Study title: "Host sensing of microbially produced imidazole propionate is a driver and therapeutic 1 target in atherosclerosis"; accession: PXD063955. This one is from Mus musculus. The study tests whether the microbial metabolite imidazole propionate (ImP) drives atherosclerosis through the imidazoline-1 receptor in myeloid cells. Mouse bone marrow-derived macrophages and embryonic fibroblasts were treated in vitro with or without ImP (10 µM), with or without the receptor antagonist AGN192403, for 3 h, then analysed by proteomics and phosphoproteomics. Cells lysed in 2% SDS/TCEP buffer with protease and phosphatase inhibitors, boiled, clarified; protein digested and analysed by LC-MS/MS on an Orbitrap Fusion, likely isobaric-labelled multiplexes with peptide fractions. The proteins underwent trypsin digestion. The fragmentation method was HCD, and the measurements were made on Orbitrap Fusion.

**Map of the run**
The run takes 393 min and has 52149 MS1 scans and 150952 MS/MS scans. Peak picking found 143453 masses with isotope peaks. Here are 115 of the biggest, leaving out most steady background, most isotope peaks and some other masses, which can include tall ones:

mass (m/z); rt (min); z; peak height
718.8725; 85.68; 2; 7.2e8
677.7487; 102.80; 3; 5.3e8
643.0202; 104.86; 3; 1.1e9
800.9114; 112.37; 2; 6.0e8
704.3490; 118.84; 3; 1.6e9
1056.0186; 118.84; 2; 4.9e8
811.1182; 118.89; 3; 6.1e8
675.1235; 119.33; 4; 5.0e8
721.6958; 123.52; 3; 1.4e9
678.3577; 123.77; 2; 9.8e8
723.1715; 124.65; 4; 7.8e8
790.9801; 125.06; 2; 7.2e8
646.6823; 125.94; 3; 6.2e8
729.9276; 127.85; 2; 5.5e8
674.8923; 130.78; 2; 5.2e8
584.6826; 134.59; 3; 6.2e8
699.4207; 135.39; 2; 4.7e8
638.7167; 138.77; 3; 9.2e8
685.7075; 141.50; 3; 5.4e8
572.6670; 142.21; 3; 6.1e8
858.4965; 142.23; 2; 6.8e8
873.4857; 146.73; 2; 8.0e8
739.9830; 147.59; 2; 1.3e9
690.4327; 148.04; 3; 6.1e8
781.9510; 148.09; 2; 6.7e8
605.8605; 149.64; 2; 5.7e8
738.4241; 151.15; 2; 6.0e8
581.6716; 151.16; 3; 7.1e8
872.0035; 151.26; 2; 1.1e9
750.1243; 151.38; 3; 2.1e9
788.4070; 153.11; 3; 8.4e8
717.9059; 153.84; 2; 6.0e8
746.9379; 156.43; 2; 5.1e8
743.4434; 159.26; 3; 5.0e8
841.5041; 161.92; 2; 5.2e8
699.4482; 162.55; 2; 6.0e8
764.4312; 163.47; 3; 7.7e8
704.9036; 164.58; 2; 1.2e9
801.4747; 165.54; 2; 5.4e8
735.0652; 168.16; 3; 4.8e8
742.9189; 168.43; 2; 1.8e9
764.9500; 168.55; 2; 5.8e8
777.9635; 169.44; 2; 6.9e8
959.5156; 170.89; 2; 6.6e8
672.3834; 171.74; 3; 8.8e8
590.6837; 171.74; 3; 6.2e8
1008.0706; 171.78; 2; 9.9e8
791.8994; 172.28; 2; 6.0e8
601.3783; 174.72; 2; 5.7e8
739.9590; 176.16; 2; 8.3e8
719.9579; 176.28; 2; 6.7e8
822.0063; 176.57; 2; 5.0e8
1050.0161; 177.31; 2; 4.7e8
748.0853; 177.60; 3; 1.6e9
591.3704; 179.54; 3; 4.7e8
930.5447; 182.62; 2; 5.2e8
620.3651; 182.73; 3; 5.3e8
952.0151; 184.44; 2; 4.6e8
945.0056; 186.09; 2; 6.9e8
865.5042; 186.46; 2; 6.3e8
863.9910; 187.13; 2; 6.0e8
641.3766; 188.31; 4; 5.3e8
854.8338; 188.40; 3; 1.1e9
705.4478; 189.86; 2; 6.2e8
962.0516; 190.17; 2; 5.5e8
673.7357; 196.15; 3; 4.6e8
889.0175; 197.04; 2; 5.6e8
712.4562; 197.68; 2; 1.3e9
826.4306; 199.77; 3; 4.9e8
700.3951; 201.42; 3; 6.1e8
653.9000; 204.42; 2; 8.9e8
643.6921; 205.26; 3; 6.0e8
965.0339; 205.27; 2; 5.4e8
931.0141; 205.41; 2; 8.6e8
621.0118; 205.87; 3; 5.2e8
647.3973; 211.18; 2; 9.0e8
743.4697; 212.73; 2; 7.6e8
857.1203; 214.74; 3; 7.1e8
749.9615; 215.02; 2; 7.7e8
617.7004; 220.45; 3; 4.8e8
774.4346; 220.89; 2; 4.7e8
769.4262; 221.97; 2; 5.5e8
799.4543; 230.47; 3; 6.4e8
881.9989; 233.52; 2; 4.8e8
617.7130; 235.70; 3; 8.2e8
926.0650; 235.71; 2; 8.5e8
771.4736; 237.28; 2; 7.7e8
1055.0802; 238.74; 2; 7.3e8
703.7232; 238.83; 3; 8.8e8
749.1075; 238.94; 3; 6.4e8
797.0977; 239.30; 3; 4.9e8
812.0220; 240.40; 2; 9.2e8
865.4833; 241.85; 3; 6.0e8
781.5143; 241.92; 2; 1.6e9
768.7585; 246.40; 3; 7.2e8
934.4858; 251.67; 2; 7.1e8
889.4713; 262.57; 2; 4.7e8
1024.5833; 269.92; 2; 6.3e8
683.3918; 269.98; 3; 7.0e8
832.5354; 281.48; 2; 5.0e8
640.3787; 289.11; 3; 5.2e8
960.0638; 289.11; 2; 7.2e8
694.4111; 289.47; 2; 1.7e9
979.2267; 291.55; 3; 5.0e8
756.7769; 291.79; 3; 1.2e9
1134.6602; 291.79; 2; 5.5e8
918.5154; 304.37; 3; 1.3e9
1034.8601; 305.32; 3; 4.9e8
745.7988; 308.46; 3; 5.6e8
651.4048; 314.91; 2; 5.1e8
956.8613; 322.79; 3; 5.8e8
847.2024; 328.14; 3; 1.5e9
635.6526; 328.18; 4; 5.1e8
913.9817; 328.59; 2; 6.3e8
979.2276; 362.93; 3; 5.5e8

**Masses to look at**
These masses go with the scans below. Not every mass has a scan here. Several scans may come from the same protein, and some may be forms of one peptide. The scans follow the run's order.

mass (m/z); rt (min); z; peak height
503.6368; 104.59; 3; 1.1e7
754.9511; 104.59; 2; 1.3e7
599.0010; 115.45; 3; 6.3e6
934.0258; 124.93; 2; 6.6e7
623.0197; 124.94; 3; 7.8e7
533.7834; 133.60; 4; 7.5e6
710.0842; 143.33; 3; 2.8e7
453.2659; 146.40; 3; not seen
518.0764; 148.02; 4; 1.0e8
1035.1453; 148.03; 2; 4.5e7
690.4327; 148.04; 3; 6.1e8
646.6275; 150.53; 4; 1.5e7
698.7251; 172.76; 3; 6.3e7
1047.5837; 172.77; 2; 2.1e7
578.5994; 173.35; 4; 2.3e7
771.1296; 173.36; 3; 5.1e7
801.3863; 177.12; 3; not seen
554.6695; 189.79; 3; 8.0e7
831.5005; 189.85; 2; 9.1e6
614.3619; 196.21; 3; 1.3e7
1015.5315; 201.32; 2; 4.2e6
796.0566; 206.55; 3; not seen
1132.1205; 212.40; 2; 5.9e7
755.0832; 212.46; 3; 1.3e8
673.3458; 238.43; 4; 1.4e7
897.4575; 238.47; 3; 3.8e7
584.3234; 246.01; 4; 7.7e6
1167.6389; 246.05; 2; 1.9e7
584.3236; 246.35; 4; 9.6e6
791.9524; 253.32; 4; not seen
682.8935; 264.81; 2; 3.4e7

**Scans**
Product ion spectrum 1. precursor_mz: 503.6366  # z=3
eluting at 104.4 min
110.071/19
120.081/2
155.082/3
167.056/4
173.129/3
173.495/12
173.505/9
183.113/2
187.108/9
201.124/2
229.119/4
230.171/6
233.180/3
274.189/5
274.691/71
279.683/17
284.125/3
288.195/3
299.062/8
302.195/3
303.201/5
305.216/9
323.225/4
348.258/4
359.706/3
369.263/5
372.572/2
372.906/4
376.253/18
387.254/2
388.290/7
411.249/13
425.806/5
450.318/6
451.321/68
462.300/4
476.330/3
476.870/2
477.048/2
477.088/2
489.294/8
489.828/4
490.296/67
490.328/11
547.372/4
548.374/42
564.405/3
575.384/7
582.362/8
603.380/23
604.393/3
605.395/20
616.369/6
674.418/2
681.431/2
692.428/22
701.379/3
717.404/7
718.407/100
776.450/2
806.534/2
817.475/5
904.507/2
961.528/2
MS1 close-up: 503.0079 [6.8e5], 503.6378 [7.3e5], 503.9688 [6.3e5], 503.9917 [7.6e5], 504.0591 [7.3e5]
Candidate peptides: {"[TMTpro]-ANIDVSGPK[TMTpro]": "very high"}
Source protein: AHNAK nucleoprotein (Ahnak, E9Q616)
Peaks accounted for: 718.407 [b4]; 274.691 [y2²⁺]; 451.321 [y1]; 490.296 [b2]; 548.374 [y2]; 603.380 [b3]; 692.428 [y4]; 605.395 [y3]; 376.253 [b1]; 305.216 [tag ion]; 187.108 [int(VS)]; 575.384 [a3]; 303.201 [y3²⁺]; 817.475 [b5]; 229.119 [int(ID)]; 348.258 [a1]; 462.300 [a2]; 155.082 [int(GP)]; 701.379 [b4-NH3]; 904.507 [b6]; 674.418 [y4-H2O]; 961.528 [b7]; 201.124 [int(ID-CO)]

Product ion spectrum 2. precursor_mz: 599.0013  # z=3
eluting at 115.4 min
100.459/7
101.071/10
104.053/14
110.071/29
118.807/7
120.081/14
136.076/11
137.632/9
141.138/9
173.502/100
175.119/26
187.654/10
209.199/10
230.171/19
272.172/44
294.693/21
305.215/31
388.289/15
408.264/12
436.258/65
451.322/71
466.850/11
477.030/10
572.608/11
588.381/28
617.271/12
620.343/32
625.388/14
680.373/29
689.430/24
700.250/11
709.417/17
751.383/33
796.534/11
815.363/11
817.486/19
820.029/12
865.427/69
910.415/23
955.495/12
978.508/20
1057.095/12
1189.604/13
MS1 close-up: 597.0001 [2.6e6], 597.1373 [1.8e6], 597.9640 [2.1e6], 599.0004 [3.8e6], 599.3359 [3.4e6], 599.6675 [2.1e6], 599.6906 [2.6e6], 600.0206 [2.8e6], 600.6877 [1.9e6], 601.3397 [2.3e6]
Candidate peptides: {"[TMTpro]-MPSMNIQTHK[TMTpro]": "very high"}
Source protein: AHNAK nucleoprotein (Ahnak, E9Q616)
Peaks accounted for: 451.322 [y1]; 865.427 [b5]; 436.258 [b1]; 751.383 [b4]; 620.343 [b3]; 305.215 [tag ion]; 110.071 [imm(H)]; 680.373 [y9²⁺]; 588.381 [y2]; 689.430 [y3]; 294.693 [y2²⁺]; 978.508 [b6]; 817.486 [y4]; 104.053 [imm(M)]; 1189.604 [b8-H2O]; 408.264 [a1]; 101.071 [imm(Q)]

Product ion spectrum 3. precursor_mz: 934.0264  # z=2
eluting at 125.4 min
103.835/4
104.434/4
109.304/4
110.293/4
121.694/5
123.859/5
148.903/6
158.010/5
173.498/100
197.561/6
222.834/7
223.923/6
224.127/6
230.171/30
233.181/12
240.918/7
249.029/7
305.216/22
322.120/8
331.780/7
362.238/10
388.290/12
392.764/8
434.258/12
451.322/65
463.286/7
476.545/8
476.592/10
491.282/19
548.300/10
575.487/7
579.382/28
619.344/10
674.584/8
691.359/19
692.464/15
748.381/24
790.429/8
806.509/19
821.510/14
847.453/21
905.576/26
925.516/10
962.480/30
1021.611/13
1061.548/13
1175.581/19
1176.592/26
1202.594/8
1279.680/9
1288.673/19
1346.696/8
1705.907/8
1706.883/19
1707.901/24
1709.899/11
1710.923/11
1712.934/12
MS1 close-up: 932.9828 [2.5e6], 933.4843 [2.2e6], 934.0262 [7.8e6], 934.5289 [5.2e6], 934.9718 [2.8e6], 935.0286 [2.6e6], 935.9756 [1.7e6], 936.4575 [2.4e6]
Candidate peptides: {"[TMTpro]-GEGAEVDVNLQK[TMTpro]": "very high"}
Source protein: AHNAK nucleoprotein (Ahnak, E9Q616)
Peaks accounted for: 451.322 [y1]; 962.480 [b7]; 579.382 [y2]; 905.576 [y5]; 1176.592 [b9 iso1]; 748.381 [b5]; 305.216 [tag ion]; 847.453 [b6]; 1288.673 [b10]; 1175.581 [b9]; 806.509 [y4]; 491.282 [b2]; 692.464 [y3]; 1061.548 [b8]; 548.300 [b3]; 362.238 [b1]; 619.344 [b4]; 925.516 [prec-NH3²⁺]; 463.286 [a2]

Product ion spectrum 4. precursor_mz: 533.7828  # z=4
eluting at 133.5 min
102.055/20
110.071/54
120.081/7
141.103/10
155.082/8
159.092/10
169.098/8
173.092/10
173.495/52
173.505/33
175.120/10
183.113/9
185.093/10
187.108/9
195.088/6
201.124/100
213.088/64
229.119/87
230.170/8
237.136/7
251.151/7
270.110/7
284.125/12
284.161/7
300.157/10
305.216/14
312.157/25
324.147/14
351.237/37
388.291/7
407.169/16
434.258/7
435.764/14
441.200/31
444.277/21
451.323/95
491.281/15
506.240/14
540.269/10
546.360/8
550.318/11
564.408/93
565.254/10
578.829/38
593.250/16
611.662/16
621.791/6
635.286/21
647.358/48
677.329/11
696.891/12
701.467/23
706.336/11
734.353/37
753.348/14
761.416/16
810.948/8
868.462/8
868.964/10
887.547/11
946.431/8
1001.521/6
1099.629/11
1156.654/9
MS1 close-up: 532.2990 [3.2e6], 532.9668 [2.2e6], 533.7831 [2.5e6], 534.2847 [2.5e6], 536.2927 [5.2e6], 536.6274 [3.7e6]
Candidate peptides: {"VEAPDVEVHGPDWHLK[TMTpro]": "very high"}
Source protein: AHNAK nucleoprotein (Ahnak, E9Q616)
Peaks accounted for: 201.124 [a2]; 451.323 [y1]; 564.408 [y2]; 229.119 [b2]; 213.088 [int(PD)]; 110.071 [imm(H)]; 647.358 [y8²⁺]; 578.829 [y7²⁺]; 351.237 [y3²⁺]; 441.200 [int(PDVE)]; 312.157 [int(PDV)]; 701.467 [y3]; 444.277 [y4²⁺]; 102.055 [imm(E)]; 611.662 [y13³⁺]; 407.169 [int(HGPD)]; 761.416 [y10²⁺]; 435.764 [y4-NH3²⁺]; 324.147 [int(WH)]; 305.216 [tag ion]; 696.891 [y9²⁺]; 284.125 [int(APD)]; 1099.629 [y6]; 550.318 [y6²⁺]; 887.547 [y4]; 677.329 [int(PDVEVH)]; 141.103 [int(AP-CO)]; 185.093 [int(PD-CO)]; 868.964 [y12²⁺ iso1]; 540.269 [int(PDVEV)]; 159.092 [imm(W)]; 300.157 [b3]; 1156.654 [y7]; 810.948 [y11²⁺]; 868.462 [y12²⁺]; 155.082 [int(GP)]; 169.098 [int(AP)]; 237.136 [int(VH)]; 251.151 [int(HL)]; 270.110 [int(GPD)]; 195.088 [int(HG)]

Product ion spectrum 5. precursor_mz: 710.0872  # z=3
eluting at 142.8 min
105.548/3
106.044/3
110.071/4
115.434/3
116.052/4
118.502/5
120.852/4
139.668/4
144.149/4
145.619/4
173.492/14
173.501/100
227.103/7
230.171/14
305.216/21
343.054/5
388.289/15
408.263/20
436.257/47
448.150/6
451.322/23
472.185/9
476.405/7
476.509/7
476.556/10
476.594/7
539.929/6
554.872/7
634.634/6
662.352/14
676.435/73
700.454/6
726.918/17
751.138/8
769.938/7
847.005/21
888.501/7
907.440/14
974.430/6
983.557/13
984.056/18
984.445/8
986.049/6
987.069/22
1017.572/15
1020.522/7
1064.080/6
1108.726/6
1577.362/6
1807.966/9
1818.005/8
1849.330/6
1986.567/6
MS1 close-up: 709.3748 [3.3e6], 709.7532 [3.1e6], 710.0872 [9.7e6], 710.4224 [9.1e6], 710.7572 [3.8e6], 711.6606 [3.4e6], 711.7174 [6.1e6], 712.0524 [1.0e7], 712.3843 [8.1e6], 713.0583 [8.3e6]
Candidate peptides: {"[TMTpro]-MPEMNIK[TMTpro]PQK[TMTpro]": "very high"}
Source protein: AHNAK nucleoprotein (Ahnak, E9Q616)
Peaks accounted for: 676.435 [y3]; 436.257 [b1]; 451.322 [y1]; 305.216 [tag ion]; 847.005 [y9²⁺]; 408.263 [a1]; 726.918 [b7²⁺]; 1017.572 [int(PEMNIK[TMTpro])]; 662.352 [b3]; 907.440 [b5]; 472.185 [int(PEMN)]; 1020.522 [b6]; 554.872 [y4²⁺]

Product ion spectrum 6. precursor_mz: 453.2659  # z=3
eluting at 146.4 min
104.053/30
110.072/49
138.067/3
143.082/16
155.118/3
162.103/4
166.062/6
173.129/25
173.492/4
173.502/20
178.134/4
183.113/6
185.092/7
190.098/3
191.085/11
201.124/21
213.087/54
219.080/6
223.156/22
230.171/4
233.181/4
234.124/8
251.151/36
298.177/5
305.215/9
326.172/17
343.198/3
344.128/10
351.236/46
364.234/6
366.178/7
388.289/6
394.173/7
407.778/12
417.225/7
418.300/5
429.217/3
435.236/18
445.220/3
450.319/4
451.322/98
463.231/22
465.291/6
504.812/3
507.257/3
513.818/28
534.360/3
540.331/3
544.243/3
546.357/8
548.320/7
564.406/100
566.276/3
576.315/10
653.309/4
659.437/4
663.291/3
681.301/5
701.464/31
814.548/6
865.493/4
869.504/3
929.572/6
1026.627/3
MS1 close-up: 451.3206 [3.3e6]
Candidate peptides: {"ISMPDLHLK[TMTpro]": "very high"}
Source protein: AHNAK nucleoprotein (Ahnak, E9Q616)
Peaks accounted for: 564.406 [y2]; 451.322 [y1]; 213.087 [int(PD)]; 110.072 [imm(H)]; 351.236 [y3²⁺]; 251.151 [int(LH)]; 701.464 [y3]; 104.053 [imm(M)]; 513.818 [y6²⁺]; 173.129 [a2]; 223.156 [int(LH-CO)]; 463.231 [int(PDLH)]; 201.124 [b2]; 326.172 [int(PDL)]; 407.778 [y4²⁺]; 191.085 [int(SM-CO)]; 344.128 [int(MPD)]; 576.315 [int(PDLHL)]; 305.215 [tag ion]; 185.092 [int(PD-CO)]; 366.178 [int(DLH)]; 183.113 [b2-H2O]; 364.234 [int(LHL)]; 219.080 [int(SM)]; 929.572 [y5]; 814.548 [y4]; 465.291 [y5²⁺]; 1026.627 [y6]; 504.812 [y6-H2O²⁺]; 429.217 [b4]; 544.243 [b5]

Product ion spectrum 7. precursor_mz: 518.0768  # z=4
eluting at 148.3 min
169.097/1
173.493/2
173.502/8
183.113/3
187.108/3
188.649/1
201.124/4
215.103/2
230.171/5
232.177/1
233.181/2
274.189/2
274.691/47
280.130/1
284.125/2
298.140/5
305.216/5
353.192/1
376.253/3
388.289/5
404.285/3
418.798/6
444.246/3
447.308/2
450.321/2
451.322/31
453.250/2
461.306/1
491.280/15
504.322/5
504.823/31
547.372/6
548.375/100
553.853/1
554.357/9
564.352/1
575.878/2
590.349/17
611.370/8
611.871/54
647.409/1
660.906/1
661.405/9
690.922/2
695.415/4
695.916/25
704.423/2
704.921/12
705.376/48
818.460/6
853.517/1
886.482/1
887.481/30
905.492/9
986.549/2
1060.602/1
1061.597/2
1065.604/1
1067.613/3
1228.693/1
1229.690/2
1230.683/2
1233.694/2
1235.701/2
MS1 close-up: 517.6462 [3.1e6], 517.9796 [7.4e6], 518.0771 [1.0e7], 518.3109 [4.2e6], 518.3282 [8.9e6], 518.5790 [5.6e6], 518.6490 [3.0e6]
Candidate peptides: {"[TMTpro]-VK[TMTpro]GDVDVSLPK[TMTpro]": "high", "[TMTpro]-VK[TMTpro]GDVDVTVPK[TMTpro]": "very low"}
Source protein: AHNAK nucleoprotein (Ahnak, E9Q616)
Peaks accounted for, assuming the first: 548.375 [y2]; 611.871 [b6²⁺]; 274.691 [y2²⁺]; 504.823 [b4²⁺]; 451.322 [y1]; 695.916 [b8-H2O²⁺]; 704.921 [b8²⁺]; 554.357 [b5²⁺]; 661.405 [b7²⁺]; 418.798 [b2²⁺]; 305.216 [tag ion]; 201.124 [int(SL)]; 187.108 [int(VS)]; 183.113 [int(SL-H2O)]; 404.285 [b1]; 215.103 [int(DV)]; 447.308 [b3²⁺]; 169.097 [int(VS-H2O)]
Likely interfering peptide: [TMTpro]-ADVDISVPK[TMTpro]/3 at m/z 517.98, with 491.280 [b2]; 590.349 [b3]; 705.376 [b4]; 818.460 [b5]; 905.492 [b6]

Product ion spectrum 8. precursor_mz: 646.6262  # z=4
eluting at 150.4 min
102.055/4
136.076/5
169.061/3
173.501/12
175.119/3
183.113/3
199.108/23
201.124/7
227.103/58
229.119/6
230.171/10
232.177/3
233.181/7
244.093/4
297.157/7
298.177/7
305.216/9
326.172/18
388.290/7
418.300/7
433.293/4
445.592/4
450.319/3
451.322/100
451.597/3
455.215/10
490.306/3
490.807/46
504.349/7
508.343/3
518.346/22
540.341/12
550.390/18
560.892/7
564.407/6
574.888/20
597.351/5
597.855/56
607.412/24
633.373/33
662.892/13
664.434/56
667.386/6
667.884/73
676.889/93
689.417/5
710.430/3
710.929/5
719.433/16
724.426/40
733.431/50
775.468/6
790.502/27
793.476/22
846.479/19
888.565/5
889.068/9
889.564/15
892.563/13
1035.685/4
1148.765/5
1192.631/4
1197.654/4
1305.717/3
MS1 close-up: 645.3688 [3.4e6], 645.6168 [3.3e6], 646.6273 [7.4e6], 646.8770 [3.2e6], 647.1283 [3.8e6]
Candidate peptides: {"[TMTpro]-GK[TMTpro]ADVDASLPEVEGGVK[TMTpro]": "very high"}
Source protein: AHNAK nucleoprotein (Ahnak, E9Q616)
Peaks accounted for: 451.322 [y1]; 676.889 [b8²⁺]; 667.884 [b8-H2O²⁺]; 227.103 [int(PE)]; 664.434 [y4]; 597.855 [b6²⁺]; 733.431 [b9²⁺]; 490.807 [b4²⁺]; 724.426 [b9-H2O²⁺]; 633.373 [b7²⁺]; 607.412 [y3]; 199.108 [int(PE-CO)]; 793.476 [y5]; 846.479 [b11²⁺]; 326.172 [int(PEV)]; 550.390 [y2]; 540.341 [b5²⁺]; 455.215 [int(PEVE)]; 305.216 [tag ion]; 298.177 [int(SLP)]; 201.124 [int(SL)]; 504.349 [int(K[TMTpro]A)]; 775.468 [y5-H2O]; 229.119 [int(EV)]; 433.293 [b3²⁺]; 102.055 [imm(E)]; 244.093 [int(EGG)]; 183.113 [int(SL-H2O)]

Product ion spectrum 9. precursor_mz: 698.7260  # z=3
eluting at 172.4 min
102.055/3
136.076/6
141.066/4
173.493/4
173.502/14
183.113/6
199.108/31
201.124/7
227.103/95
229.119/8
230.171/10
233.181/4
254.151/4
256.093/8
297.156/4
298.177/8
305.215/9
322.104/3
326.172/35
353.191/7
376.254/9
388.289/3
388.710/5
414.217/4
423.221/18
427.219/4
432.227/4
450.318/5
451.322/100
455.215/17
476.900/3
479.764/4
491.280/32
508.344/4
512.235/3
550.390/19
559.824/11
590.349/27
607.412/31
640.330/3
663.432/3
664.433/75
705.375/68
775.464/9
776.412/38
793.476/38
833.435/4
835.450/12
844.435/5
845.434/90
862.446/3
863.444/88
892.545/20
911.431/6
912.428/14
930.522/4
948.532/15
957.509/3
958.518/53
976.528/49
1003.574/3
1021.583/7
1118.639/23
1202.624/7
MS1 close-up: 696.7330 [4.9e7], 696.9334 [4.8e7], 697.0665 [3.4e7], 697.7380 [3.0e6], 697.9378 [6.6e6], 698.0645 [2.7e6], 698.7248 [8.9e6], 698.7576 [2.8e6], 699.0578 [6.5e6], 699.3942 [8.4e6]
Relative to scan 8, this peptide measures about 489.32 Da lighter. The peaks in common include scan 8's y1, y2, y3, y4 and y5.
Candidate peptides: {"[TMTpro]-ADVDASLPEVEGGVK[TMTpro]": "very high"}
Source protein: AHNAK nucleoprotein (Ahnak, E9Q616)
Peaks accounted for: 451.322 [y1]; 227.103 [int(PE)]; 845.434 [b6-H2O]; 863.444 [b6]; 664.433 [y4]; 705.375 [b4]; 958.518 [b7-H2O]; 976.528 [b7]; 776.412 [b5]; 793.476 [y5]; 326.172 [int(PEV)]; 491.280 [b2]; 199.108 [int(PE-CO)]; 607.412 [y3]; 590.349 [b3]; 1118.639 [y8]; 892.545 [y6]; 550.390 [y2]; 455.215 [int(PEVE)]; 948.532 [a7]; 835.450 [a6]; 559.824 [y8²⁺]; 305.215 [tag ion]; 376.254 [b1]; 775.464 [y5-H2O]; 229.119 [int(EV)]; 298.177 [int(SLP)]; 1021.583 [y7]; 201.124 [int(SL)]; 1202.624 [b9]; 183.113 [int(SL-H2O)]; 427.219 [int(SLPE)]; 1003.574 [y7-H2O]; 102.055 [imm(E)]; 512.235 [int(PEVEG)]

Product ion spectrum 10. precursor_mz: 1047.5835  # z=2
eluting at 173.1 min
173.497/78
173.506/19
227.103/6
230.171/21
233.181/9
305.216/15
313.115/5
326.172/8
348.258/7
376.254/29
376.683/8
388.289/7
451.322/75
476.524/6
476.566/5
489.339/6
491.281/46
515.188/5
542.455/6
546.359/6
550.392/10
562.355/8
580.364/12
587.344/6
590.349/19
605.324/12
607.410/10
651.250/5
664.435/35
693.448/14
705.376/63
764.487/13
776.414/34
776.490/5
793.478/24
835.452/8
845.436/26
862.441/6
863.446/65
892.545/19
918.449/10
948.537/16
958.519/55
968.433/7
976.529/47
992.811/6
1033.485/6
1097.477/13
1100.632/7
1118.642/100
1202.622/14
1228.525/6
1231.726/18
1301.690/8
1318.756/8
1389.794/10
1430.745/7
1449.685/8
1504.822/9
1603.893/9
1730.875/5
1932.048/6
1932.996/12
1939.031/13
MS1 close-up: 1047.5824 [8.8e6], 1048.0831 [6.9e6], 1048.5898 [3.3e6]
Same neutral mass as scan 9, in a different charge state. Recurring here: scan 9's b9, y1, y2, y3, y4, y5, y6 and y8.
Candidate peptides: {"[TMTpro]-ADVDASLPEVEGGVK[TMTpro]": "very high"}
Source protein: AHNAK nucleoprotein (Ahnak, E9Q616)
Peaks accounted for: 1118.642 [y8]; 451.322 [y1]; 863.446 [b6]; 705.376 [b4]; 958.519 [b7-H2O]; 976.529 [b7]; 491.281 [b2]; 664.435 [y4]; 776.414 [b5]; 376.254 [b1]; 845.436 [b6-H2O]; 793.478 [y5]; 892.545 [y6]; 590.349 [b3]; 1231.726 [y9]; 948.537 [a7]; 305.216 [tag ion]; 1202.622 [b9]; 550.392 [y2]; 607.410 [y3]; 1389.794 [y11]; 1603.893 [y13]; 1504.822 [y12]; 835.452 [a6]; 1318.756 [y10]; 562.355 [a3]; 326.172 [int(PEV)]; 1301.690 [b10]; 348.258 [a1]; 1100.632 [y8-H2O]; 1430.745 [b11]; 227.103 [int(PE)]

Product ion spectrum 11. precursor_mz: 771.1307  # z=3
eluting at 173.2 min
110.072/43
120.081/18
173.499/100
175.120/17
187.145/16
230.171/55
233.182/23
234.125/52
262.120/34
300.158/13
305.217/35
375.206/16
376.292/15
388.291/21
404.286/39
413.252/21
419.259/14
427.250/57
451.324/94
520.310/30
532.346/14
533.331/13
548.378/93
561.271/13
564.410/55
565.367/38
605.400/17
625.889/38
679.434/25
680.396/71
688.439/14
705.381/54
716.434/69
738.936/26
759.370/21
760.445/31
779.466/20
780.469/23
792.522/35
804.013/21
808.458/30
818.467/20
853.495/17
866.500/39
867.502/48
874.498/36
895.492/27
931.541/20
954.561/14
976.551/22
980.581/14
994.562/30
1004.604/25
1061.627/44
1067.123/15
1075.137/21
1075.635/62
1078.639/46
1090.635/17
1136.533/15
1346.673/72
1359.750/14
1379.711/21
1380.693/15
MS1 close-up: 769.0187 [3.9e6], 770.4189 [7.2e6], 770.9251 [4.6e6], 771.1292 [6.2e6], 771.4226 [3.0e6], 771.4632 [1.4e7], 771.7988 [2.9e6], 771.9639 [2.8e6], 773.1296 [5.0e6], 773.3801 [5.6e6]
Candidate peptides: {"[TMTpro]-VEGDLK[TMTpro]GPDIDIK[TMTpro]": "very high"}
Source protein: AHNAK nucleoprotein (Ahnak, E9Q616)
Peaks accounted for: 451.324 [y1]; 564.410 [y2]; 705.381 [b4]; 1061.627 [y7]; 404.286 [b1]; 625.889 [b6²⁺]; 874.498 [b11²⁺]; 305.217 [tag ion]; 792.522 [y4]; 760.445 [b9²⁺]; 1004.604 [y6]; 679.434 [y3]; 804.013 [y9²⁺]; 818.467 [b5]; 376.292 [a1]; 954.561 [y12²⁺]; 533.331 [b2]

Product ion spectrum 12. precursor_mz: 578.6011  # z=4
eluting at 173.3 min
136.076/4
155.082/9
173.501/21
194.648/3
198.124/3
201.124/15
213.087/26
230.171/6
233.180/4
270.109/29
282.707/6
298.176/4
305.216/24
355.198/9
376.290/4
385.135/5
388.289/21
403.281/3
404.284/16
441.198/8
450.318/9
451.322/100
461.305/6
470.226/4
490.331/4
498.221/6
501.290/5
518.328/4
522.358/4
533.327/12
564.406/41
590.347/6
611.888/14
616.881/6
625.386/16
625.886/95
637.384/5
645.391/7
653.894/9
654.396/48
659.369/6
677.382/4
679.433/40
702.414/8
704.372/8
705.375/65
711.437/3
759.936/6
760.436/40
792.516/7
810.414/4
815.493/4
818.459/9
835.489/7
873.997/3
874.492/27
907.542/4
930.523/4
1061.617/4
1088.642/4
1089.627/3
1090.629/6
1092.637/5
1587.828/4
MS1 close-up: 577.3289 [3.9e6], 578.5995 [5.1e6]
The same neutral mass as scan 11, at another charge and at about the same time. Recurring here: scan 11's b6²⁺, b9²⁺, b11²⁺, y1, y2, y3, y4 and y7.
Candidate peptides: {"[TMTpro]-VEGDLK[TMTpro]GPDIDIK[TMTpro]": "very high"}
Source protein: AHNAK nucleoprotein (Ahnak, E9Q616)
Peaks accounted for: 451.322 [y1]; 625.886 [b6²⁺]; 705.375 [b4]; 654.396 [b7²⁺]; 564.406 [y2]; 760.436 [b9²⁺]; 679.433 [y3]; 270.109 [int(GPD)]; 874.492 [b11²⁺]; 213.087 [int(PD)]; 305.216 [tag ion]; 404.284 [b1]; 533.327 [b2]; 155.082 [int(GP)]; 818.459 [b5]; 441.198 [int(PDID)]; 702.414 [int(K[TMTpro]GPD)]; 645.391 [b7-H2O²⁺]; 792.516 [y4]; 590.347 [b3]; 616.881 [b6-H2O²⁺]; 282.707 [y2²⁺]; 490.331 [int(K[TMTpro]G)]; 1061.617 [y7]; 376.290 [a1]; 907.542 [y5]; 677.382 [a4]

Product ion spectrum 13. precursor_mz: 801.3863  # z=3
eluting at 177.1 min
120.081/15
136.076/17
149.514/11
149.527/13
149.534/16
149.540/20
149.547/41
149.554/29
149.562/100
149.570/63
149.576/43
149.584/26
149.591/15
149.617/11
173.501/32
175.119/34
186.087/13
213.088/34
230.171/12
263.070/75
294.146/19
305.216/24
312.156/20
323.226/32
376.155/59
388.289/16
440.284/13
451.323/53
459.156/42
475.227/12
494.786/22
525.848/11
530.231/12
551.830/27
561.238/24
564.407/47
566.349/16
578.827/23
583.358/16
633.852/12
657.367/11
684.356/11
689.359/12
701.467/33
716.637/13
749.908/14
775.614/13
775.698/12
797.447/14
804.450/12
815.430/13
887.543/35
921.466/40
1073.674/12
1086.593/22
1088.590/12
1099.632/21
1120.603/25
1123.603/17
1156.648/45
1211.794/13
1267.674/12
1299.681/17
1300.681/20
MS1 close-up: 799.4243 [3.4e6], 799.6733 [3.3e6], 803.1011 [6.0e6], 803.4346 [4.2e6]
Candidate peptides: {"M[Oxidation]DINAPDMDVQGPDWHLK[TMTpro]": "very high"}
Source protein: AHNAK nucleoprotein (Ahnak, E9Q616)
Peaks accounted for: 263.070 [b2]; 376.155 [b3]; 451.323 [y1]; 564.407 [y2]; 1156.648 [y7]; 459.156 [int(PDMD)]; 921.466 [y13²⁺]; 887.543 [y4]; 701.467 [y3]; 305.216 [tag ion]; 561.238 [b5]; 578.827 [y7²⁺]; 1099.632 [y6]; 312.156 [b3-CH4SO]; 749.908 [y10²⁺]; 815.430 [y11²⁺]; 633.852 [y8-H2O²⁺]; 1267.674 [y8-NH3]

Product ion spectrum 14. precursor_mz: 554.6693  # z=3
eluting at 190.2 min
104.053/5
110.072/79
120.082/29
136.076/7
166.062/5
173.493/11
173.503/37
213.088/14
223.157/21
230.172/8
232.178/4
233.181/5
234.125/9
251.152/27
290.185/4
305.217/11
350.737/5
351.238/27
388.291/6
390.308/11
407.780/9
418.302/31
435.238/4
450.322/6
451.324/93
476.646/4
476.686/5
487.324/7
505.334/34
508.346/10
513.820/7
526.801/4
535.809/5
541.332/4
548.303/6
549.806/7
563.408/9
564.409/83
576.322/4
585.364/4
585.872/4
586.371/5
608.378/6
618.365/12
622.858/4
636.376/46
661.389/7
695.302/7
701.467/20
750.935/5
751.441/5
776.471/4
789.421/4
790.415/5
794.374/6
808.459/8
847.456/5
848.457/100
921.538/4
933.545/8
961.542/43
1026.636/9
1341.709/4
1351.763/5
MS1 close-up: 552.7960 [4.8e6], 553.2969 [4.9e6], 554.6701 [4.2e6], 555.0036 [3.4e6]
Against scan 6, the neutral mass is about 304.21 Da heavier. The peaks in common include scan 6's y1, y2, y3, y3²⁺, y4²⁺, y6 and y6²⁺. Moved by the same mass: that scan's b2 to 505.334, b5 to 848.457.
Candidate peptides: {"[TMTpro]-ISMPDLHLK[TMTpro]": "very high"}
Source protein: AHNAK nucleoprotein (Ahnak, E9Q616)
Peaks accounted for: 848.457 [b5]; 451.324 [y1]; 564.409 [y2]; 110.072 [imm(H)]; 636.376 [b3]; 961.542 [b6]; 505.334 [b2]; 418.302 [b1]; 351.238 [y3²⁺]; 251.152 [int(LH)]; 223.157 [int(LH-CO)]; 701.467 [y3]; 213.088 [int(PD)]; 618.365 [b3-H2O]; 390.308 [a1]; 305.217 [tag ion]; 1026.636 [y6]; 407.780 [y4²⁺]; 933.545 [a6]; 487.324 [b2-H2O]; 513.820 [y6²⁺]; 549.806 [b7²⁺]; 608.378 [a3]; 104.053 [imm(M)]; 622.858 [y8²⁺]; 576.322 [int(PDLHL)]

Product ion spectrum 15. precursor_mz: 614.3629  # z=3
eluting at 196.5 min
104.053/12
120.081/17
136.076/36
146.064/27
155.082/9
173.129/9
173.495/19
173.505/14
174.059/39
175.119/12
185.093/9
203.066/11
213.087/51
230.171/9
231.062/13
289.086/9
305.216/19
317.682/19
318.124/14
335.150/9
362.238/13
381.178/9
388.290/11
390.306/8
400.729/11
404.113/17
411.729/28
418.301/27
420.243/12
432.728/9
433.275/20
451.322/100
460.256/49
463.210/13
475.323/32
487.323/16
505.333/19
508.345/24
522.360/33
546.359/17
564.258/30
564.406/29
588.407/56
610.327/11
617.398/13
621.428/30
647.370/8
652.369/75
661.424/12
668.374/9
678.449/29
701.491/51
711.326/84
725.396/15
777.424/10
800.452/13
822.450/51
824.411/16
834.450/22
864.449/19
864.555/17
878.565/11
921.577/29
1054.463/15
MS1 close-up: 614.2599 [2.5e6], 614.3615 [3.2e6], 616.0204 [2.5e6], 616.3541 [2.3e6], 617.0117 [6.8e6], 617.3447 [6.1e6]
Candidate peptides: {"[TMTpro]-ISM[Oxidation]PDVSLNLK[TMTpro]": "very high"}
Source protein: AHNAK nucleoprotein (Ahnak, E9Q616)
Peaks accounted for: 451.322 [y1]; 652.369 [b3]; 678.449 [y3]; 564.406 [y2]; 418.301 [b1]; 305.216 [tag ion]; 864.449 [b5]; 505.333 [b2]; 487.323 [b2-H2O]; 800.452 [b5-CH4SO]; 661.424 [y3-NH3]; 104.053 [imm(M)]; 878.565 [y5]; 390.306 [a1]
Likely interfering peptide: [TMTpro]-GILLYGPPGC[Carbamidomethyl]GK[TMTpro]/3 at m/z 614.03, with 475.323 [b2]; 508.345 [y2]; 588.407 [b3]; 668.374 [y3]; 701.491 [b4]; 725.396 [y4]; 822.450 [y5]; 864.555 [b5]; 921.577 [b6]

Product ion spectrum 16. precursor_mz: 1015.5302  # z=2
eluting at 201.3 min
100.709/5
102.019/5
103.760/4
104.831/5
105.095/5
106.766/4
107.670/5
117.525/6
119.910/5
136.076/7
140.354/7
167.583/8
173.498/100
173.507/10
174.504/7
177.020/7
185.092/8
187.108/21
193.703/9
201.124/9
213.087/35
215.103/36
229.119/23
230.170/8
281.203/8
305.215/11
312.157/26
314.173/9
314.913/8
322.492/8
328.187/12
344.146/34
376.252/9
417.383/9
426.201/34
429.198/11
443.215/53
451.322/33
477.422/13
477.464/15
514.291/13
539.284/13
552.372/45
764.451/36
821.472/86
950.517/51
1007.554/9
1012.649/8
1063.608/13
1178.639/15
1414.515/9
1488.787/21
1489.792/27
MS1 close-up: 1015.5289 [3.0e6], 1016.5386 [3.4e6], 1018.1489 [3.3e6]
Candidate peptides: {"VDIDVPDVNIEGPDTK[TMTpro]": "very high"}
Source protein: AHNAK nucleoprotein (Ahnak, E9Q616)
Peaks accounted for: 821.472 [y5]; 443.215 [b4]; 950.517 [y6]; 552.372 [y2]; 215.103 [b2]; 764.451 [y4]; 213.087 [int(PD)]; 344.146 [int(DID)]; 426.201 [int(PDVN)]; 451.322 [y1]; 1489.792 [y11 iso1]; 312.157 [int(DVP)]; 229.119 [int(DI)]; 1488.787 [y11]; 187.108 [a2]; 1063.608 [y7]; 539.284 [int(PDVNI)]; 328.187 [b3]; 305.215 [tag ion]; 201.124 [int(DI-CO)]; 185.092 [int(PD-CO)]

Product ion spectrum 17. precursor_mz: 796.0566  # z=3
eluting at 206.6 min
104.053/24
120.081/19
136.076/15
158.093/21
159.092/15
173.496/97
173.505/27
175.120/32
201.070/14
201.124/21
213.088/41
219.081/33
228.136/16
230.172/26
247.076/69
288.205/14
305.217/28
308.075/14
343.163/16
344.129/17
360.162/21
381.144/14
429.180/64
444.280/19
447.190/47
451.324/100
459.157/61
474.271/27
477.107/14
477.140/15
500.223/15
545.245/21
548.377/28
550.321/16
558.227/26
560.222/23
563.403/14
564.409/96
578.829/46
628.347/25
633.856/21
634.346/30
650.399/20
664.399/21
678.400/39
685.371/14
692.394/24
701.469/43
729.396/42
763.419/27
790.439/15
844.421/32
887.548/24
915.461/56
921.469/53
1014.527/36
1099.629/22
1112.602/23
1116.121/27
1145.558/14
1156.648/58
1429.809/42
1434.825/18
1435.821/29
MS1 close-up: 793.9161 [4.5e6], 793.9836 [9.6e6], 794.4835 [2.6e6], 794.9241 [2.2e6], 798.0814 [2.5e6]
Relative to scan 13, the neutral mass is about 15.99 Da lighter. Recurring here: that scan's y1, y2, y3, y4, y6, y7, y7²⁺ and y13²⁺. Shifted by that mass: that scan's b2 to 247.076, b3 to 360.162, b5 to 545.245.
Candidate peptides: {"MDINAPDMDVQGPDWHLK[TMTpro]": "very high"}
Source protein: AHNAK nucleoprotein (Ahnak, E9Q616)
Peaks accounted for: 451.324 [y1]; 564.409 [y2]; 247.076 [b2]; 459.157 [int(PDMD)]; 1156.648 [y7]; 921.469 [y13²⁺]; 578.829 [y7²⁺]; 701.469 [y3]; 219.081 [a2]; 634.346 [y8-NH3²⁺]; 305.217 [tag ion]; 558.227 [int(PDMDV)]; 692.394 [y9²⁺]; 887.548 [y4]; 104.053 [imm(M)]; 1099.629 [y6]; 360.162 [b3]; 545.245 [b5]; 633.856 [y8-H2O²⁺]; 444.280 [y4²⁺]; 344.129 [int(PDM)]; 343.163 [int(DIN)]; 550.321 [y6²⁺]; 159.092 [imm(W)]

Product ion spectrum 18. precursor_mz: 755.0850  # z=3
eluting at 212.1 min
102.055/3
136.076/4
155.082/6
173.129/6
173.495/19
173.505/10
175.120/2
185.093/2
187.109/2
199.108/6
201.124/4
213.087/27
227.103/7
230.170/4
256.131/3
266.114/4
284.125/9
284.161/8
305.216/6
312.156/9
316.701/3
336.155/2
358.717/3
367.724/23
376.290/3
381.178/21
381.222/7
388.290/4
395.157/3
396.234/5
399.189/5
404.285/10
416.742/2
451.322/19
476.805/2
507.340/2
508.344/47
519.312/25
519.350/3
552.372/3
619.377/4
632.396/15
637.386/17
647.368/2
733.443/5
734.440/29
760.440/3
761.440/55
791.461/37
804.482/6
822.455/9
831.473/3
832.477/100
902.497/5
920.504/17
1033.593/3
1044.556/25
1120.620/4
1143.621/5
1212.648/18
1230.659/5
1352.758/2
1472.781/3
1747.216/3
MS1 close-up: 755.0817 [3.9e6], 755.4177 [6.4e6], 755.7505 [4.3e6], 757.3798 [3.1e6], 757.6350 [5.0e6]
Candidate peptides: {"[TMTpro]-VDIEAPDVSIEGPEGK[TMTpro]": "very high"}
Source protein: AHNAK nucleoprotein (Ahnak, E9Q616)
Peaks accounted for: 832.477 [b5]; 761.440 [b4]; 508.344 [y2]; 791.461 [y5]; 734.440 [y4]; 213.087 [int(PD)]; 519.312 [b2]; 1044.556 [b7]; 367.724 [y4²⁺]; 451.322 [y1]; 1212.648 [b9-H2O]; 637.386 [y3]; 920.504 [y6]; 632.396 [b3]; 404.285 [b1]; 312.156 [int(PDV)]; 284.125 [int(APD)]; 227.103 [int(PE)]; 804.482 [a5]; 305.216 [tag ion]; 199.108 [int(PE-CO)]; 173.129 [int(SI-CO)]; 155.082 [int(GP)]; 399.189 [int(PDVS)]; 902.497 [y6-H2O]; 1143.621 [b8]; 1230.659 [b9]; 396.234 [y5²⁺]; 733.443 [a4]; 619.377 [y3-H2O]; 201.124 [int(SI)]; 1120.620 [y8]; 376.290 [a1]; 102.055 [imm(E)]; 1033.593 [y7]; 1472.781 [b11]; 358.717 [y4-H2O²⁺]; 185.093 [int(PD-CO)]; 187.109 [int(VS)]

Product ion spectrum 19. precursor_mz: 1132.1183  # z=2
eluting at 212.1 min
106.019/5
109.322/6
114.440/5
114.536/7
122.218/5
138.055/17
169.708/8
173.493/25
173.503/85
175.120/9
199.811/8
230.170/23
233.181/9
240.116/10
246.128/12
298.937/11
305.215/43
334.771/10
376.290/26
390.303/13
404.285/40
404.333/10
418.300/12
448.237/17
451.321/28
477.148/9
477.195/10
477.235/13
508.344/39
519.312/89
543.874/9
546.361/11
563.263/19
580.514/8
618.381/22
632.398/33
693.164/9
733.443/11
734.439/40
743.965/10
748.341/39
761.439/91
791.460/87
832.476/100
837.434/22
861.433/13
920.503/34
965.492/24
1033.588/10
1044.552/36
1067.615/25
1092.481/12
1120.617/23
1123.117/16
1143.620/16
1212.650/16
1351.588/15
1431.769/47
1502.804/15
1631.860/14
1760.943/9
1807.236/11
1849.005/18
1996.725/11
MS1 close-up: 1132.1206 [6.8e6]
Same neutral mass as scan 18, at another charge and at about the same time. The peaks in common include scan 18's b8, y1, y2, y4, y5, y6, y7 and y8.
Candidate peptides: {"[TMTpro]-VDIEAPDVSIEGPEGK[TMTpro]": "very high"}
Source protein: AHNAK nucleoprotein (Ahnak, E9Q616)
Peaks accounted for: 832.476 [b5]; 761.439 [b4]; 519.312 [b2]; 791.460 [y5]; 1431.769 [y11]; 305.215 [tag ion]; 734.439 [y4]; 404.285 [b1]; 508.344 [y2]; 1044.552 [b7]; 920.503 [y6]; 632.398 [b3]; 451.321 [y1]; 376.290 [a1]; 1120.617 [y8]; 1143.620 [b8]; 1123.117 [prec-H2O²⁺]; 1212.650 [b9-H2O]; 1502.804 [y12]; 1631.860 [y13]; 733.443 [a4]; 1033.588 [y7]

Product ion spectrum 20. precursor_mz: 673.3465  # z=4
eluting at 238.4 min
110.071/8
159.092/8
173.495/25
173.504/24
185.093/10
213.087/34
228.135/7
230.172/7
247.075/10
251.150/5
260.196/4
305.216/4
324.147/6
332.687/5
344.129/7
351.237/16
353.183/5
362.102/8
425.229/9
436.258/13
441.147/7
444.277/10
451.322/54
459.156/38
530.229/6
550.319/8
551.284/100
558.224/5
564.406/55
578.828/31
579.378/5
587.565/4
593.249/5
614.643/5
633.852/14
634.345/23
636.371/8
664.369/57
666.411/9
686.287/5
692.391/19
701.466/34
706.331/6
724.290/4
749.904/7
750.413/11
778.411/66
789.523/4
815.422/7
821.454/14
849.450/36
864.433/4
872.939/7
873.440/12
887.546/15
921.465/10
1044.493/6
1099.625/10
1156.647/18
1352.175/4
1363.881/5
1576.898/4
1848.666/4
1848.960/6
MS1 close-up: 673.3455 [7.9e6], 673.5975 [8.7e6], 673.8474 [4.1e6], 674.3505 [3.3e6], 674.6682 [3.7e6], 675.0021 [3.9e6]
Relative to scan 17, the neutral mass is about 304.21 Da heavier. Recurring here: scan 17's y4, y4²⁺, y6, y6²⁺, y7, y7²⁺, y9²⁺ and y13²⁺. Moved by the same mass: that scan's b2 to 551.284, b3 to 664.369, b5 to 849.450.
Candidate peptides: {"[TMTpro]-MDINAPDMDVQGPDWHLK[TMTpro]": "very high"}
Source protein: AHNAK nucleoprotein (Ahnak, E9Q616)
Peaks accounted for: 551.284 [b2]; 778.411 [b4]; 664.369 [b3]; 564.406 [y2]; 451.322 [y1]; 459.156 [int(PDMD)]; 849.450 [b5]; 213.087 [int(PD)]; 701.466 [y3]; 578.828 [y7²⁺]; 634.345 [y8-NH3²⁺]; 692.391 [y9²⁺]; 1156.647 [y7]; 351.237 [y3²⁺]; 887.546 [y4]; 633.852 [y8-H2O²⁺]; 821.454 [a5]; 436.258 [b1]; 873.440 [y12²⁺ iso1]; 750.413 [a4]; 921.465 [y13²⁺]; 185.093 [int(PD-CO)]; 444.277 [y4²⁺]; 1099.625 [y6]; 247.075 [int(DM)]; 110.071 [imm(H)]; 362.102 [int(DMD)]; 636.371 [a3]; 159.092 [imm(W)]; 550.319 [y6²⁺]; 344.129 [int(PDM)]; 815.422 [y11²⁺]; 872.939 [y12²⁺]; 749.904 [y10²⁺]; 228.135 [int(IN)]; 324.147 [int(WH)]; 558.224 [int(PDMDV)]; 251.150 [int(HL)]; 614.643 [y13³⁺]; 686.287 [int(PDMDVQ)]; 864.433 [y12-NH3²⁺]; 305.216 [tag ion]

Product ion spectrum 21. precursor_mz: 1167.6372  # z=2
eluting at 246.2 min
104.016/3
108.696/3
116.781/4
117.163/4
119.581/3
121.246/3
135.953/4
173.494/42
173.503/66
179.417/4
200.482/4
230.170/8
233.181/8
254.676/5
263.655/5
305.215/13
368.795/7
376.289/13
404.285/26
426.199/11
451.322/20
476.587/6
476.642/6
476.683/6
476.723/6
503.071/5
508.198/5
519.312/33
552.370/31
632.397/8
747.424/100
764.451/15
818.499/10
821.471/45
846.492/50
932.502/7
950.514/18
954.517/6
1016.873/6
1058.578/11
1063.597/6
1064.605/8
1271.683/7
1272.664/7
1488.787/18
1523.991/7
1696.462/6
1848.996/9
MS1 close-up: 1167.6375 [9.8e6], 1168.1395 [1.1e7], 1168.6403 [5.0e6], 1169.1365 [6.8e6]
Against scan 16, this peptide measures about 304.21 Da heavier. The peaks in common include that scan's y1, y2, y4, y5, y6, y7 and y11. Shifted by that mass: that scan's b2 to 519.312, b3 to 632.397, b4 to 747.424.
Candidate peptides: {"[TMTpro]-VDIDVPDVNIEGPDTK[TMTpro]": "very high"}
Source protein: AHNAK nucleoprotein (Ahnak, E9Q616)
Peaks accounted for: 747.424 [b4]; 846.492 [b5]; 821.471 [y5]; 519.312 [b2]; 552.370 [y2]; 404.285 [b1]; 451.322 [y1]; 950.514 [y6]; 1488.787 [y11]; 764.451 [y4]; 305.215 [tag ion]; 376.289 [a1]; 1058.578 [b7]; 426.199 [int(PDVN)]; 818.499 [a5]; 632.397 [b3]; 1064.605 [y7 iso1]; 1271.683 [b9]; 932.502 [y6-H2O]; 1063.597 [y7]

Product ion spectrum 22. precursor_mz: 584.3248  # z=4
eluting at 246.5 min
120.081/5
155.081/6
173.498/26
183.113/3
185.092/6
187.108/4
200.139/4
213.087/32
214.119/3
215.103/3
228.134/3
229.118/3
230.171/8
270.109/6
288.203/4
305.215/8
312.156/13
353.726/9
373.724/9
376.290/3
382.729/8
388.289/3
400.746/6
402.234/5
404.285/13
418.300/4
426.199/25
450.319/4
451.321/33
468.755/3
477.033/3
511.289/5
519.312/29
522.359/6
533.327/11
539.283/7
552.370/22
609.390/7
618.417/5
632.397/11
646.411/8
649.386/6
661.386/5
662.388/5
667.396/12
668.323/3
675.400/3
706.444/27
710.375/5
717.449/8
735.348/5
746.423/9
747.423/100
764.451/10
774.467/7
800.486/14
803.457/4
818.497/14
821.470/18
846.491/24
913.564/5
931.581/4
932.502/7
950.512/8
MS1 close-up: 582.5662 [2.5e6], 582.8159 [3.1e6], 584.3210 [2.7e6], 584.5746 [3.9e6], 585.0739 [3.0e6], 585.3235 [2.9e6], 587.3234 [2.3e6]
The same neutral mass as scan 21, at another charge and at about the same time. Shared peaks include scan 21's b3, b4, b5, y1, y2, y4, y5 and y6.
Candidate peptides: {"[TMTpro]-VDIDVPDVNIEGPDTK[TMTpro]": "very high"}
Source protein: AHNAK nucleoprotein (Ahnak, E9Q616)
Peaks accounted for: 747.423 [b4]; 451.321 [y1]; 213.087 [int(PD)]; 519.312 [b2]; 426.199 [int(PDVN)]; 846.491 [b5]; 552.370 [y2]; 821.470 [y5]; 818.497 [a5]; 312.156 [int(DVP)]; 404.285 [b1]; 667.396 [y3]; 632.397 [b3]; 764.451 [y4]; 373.724 [y4-H2O²⁺]; 382.729 [y4²⁺]; 950.512 [y6]; 305.215 [tag ion]; 932.502 [y6-H2O]; 539.283 [int(PDVNI)]; 155.081 [int(GP)]; 270.109 [int(GPD)]; 185.092 [int(PD-CO)]; 649.386 [y3-H2O]; 402.234 [y5-H2O²⁺]; 803.457 [y5-H2O]; 200.139 [int(NI-CO)]; 187.108 [int(DV-CO)]; 215.103 [int(DV)]; 229.118 [int(DI)]; 214.119 [int(VN)]; 228.134 [int(NI)]; 376.290 [a1]; 668.323 [int(PDVNIE)]

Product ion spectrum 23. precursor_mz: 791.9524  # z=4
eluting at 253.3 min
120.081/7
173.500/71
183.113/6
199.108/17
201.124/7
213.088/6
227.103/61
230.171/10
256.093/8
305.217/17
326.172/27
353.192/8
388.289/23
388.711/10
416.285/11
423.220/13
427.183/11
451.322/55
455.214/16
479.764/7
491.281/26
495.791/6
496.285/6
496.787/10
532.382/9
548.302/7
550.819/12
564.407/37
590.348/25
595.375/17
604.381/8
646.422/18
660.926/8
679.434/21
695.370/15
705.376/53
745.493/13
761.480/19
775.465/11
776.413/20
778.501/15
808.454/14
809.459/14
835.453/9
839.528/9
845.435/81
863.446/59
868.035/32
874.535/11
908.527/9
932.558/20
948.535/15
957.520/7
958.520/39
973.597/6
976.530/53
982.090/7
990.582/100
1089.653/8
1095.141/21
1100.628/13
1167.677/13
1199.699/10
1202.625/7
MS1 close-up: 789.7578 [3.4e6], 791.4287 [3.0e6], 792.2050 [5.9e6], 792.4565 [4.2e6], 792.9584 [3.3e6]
Relative to scan 9, the neutral mass is about 1070.62 Da heavier. The peaks in common include scan 9's b2, b3, b4, b5, b6, b7, b9 and y1. Shifted by that mass, divided by the ion's charge: scan 9's y8²⁺ to 1095.141 (y15²⁺ here).
Candidate peptides: {"[TMTpro]-ADVDASLPEVEGGVK[TMTpro]VPDVDIK[TMTpro]": "very high"}
Source protein: AHNAK nucleoprotein (Ahnak, E9Q616)
Peaks accounted for: 990.582 [y6]; 845.435 [b6-H2O]; 227.103 [int(PE)]; 863.446 [b6]; 451.322 [y1]; 705.376 [b4]; 976.530 [b7]; 958.520 [b7-H2O]; 564.407 [y2]; 868.035 [y11²⁺]; 326.172 [int(PEV)]; 491.281 [b2]; 590.348 [b3]; 1095.141 [y15²⁺]; 679.434 [y3]; 776.413 [b5]; 932.558 [y12²⁺]; 761.480 [y8²⁺]; 646.422 [int(GGVK[TMTpro])]; 199.108 [int(PE-CO)]; 305.217 [tag ion]; 455.214 [int(PEVE)]; 948.535 [a7]; 778.501 [y4]; 427.183 [int(PDVD)]; 532.382 [int(VK[TMTpro])]; 839.528 [y10²⁺]; 835.453 [a6]; 1089.653 [y7]; 1202.625 [b9]; 982.090 [y13²⁺]; 201.124 [int(SL)]; 213.088 [int(PD)]; 495.791 [y6²⁺]; 183.113 [int(SL-H2O)]

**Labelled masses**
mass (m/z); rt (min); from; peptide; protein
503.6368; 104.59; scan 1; [TMTpro]-ANIDVSGPK[TMTpro]; Ahnak
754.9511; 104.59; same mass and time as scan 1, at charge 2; [TMTpro]-ANIDVSGPK[TMTpro]; Ahnak
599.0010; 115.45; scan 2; [TMTpro]-MPSMNIQTHK[TMTpro]; Ahnak
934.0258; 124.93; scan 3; [TMTpro]-GEGAEVDVNLQK[TMTpro]; Ahnak
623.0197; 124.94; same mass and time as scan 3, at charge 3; [TMTpro]-GEGAEVDVNLQK[TMTpro]; Ahnak
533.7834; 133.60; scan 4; VEAPDVEVHGPDWHLK[TMTpro]; Ahnak
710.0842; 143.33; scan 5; [TMTpro]-MPEMNIK[TMTpro]PQK[TMTpro]; Ahnak
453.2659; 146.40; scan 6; ISMPDLHLK[TMTpro]; Ahnak
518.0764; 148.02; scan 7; [TMTpro]-VK[TMTpro]GDVDVSLPK[TMTpro]; Ahnak
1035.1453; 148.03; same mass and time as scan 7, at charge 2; [TMTpro]-VK[TMTpro]GDVDVSLPK[TMTpro]; Ahnak
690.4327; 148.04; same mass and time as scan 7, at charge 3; [TMTpro]-VK[TMTpro]GDVDVSLPK[TMTpro]; Ahnak
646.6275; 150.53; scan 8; [TMTpro]-GK[TMTpro]ADVDASLPEVEGGVK[TMTpro]; Ahnak
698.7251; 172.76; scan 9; [TMTpro]-ADVDASLPEVEGGVK[TMTpro]; Ahnak
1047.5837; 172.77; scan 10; [TMTpro]-ADVDASLPEVEGGVK[TMTpro]; Ahnak
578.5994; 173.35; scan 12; [TMTpro]-VEGDLK[TMTpro]GPDIDIK[TMTpro]; Ahnak
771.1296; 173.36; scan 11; [TMTpro]-VEGDLK[TMTpro]GPDIDIK[TMTpro]; Ahnak
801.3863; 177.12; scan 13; M[Oxidation]DINAPDMDVQGPDWHLK[TMTpro]; Ahnak
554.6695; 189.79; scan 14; [TMTpro]-ISMPDLHLK[TMTpro]; Ahnak
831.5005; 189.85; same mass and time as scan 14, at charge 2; [TMTpro]-ISMPDLHLK[TMTpro]; Ahnak
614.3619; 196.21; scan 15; [TMTpro]-ISM[Oxidation]PDVSLNLK[TMTpro]; Ahnak
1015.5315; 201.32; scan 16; VDIDVPDVNIEGPDTK[TMTpro]; Ahnak
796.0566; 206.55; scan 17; MDINAPDMDVQGPDWHLK[TMTpro]; Ahnak
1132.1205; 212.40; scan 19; [TMTpro]-VDIEAPDVSIEGPEGK[TMTpro]; Ahnak
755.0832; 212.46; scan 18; [TMTpro]-VDIEAPDVSIEGPEGK[TMTpro]; Ahnak
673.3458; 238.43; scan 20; [TMTpro]-MDINAPDMDVQGPDWHLK[TMTpro]; Ahnak
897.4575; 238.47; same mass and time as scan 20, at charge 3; [TMTpro]-MDINAPDMDVQGPDWHLK[TMTpro]; Ahnak
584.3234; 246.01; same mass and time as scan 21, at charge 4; [TMTpro]-VDIDVPDVNIEGPDTK[TMTpro]; Ahnak
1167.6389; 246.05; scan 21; [TMTpro]-VDIDVPDVNIEGPDTK[TMTpro]; Ahnak
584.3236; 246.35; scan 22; [TMTpro]-VDIDVPDVNIEGPDTK[TMTpro]; Ahnak
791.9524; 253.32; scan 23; [TMTpro]-ADVDASLPEVEGGVK[TMTpro]VPDVDIK[TMTpro]; Ahnak
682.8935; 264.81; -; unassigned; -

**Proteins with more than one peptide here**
- Scans 1, 2, 3, 4, 5, 6, 7, 8, 9, 10, 11, 12, 13, 14, 15, 16, 17, 18, 19, 20, 21, 22 and 23: 15 peptides of AHNAK nucleoprotein (Ahnak, E9Q616). These scans cover residues 1320-1328, 1332-1355, 1359-1376, 1413-1428, 1460-1483, 1530-1554, 1562-1582, 1613-1628, 1644-1655 and 1688-1697 of its 5656 residues.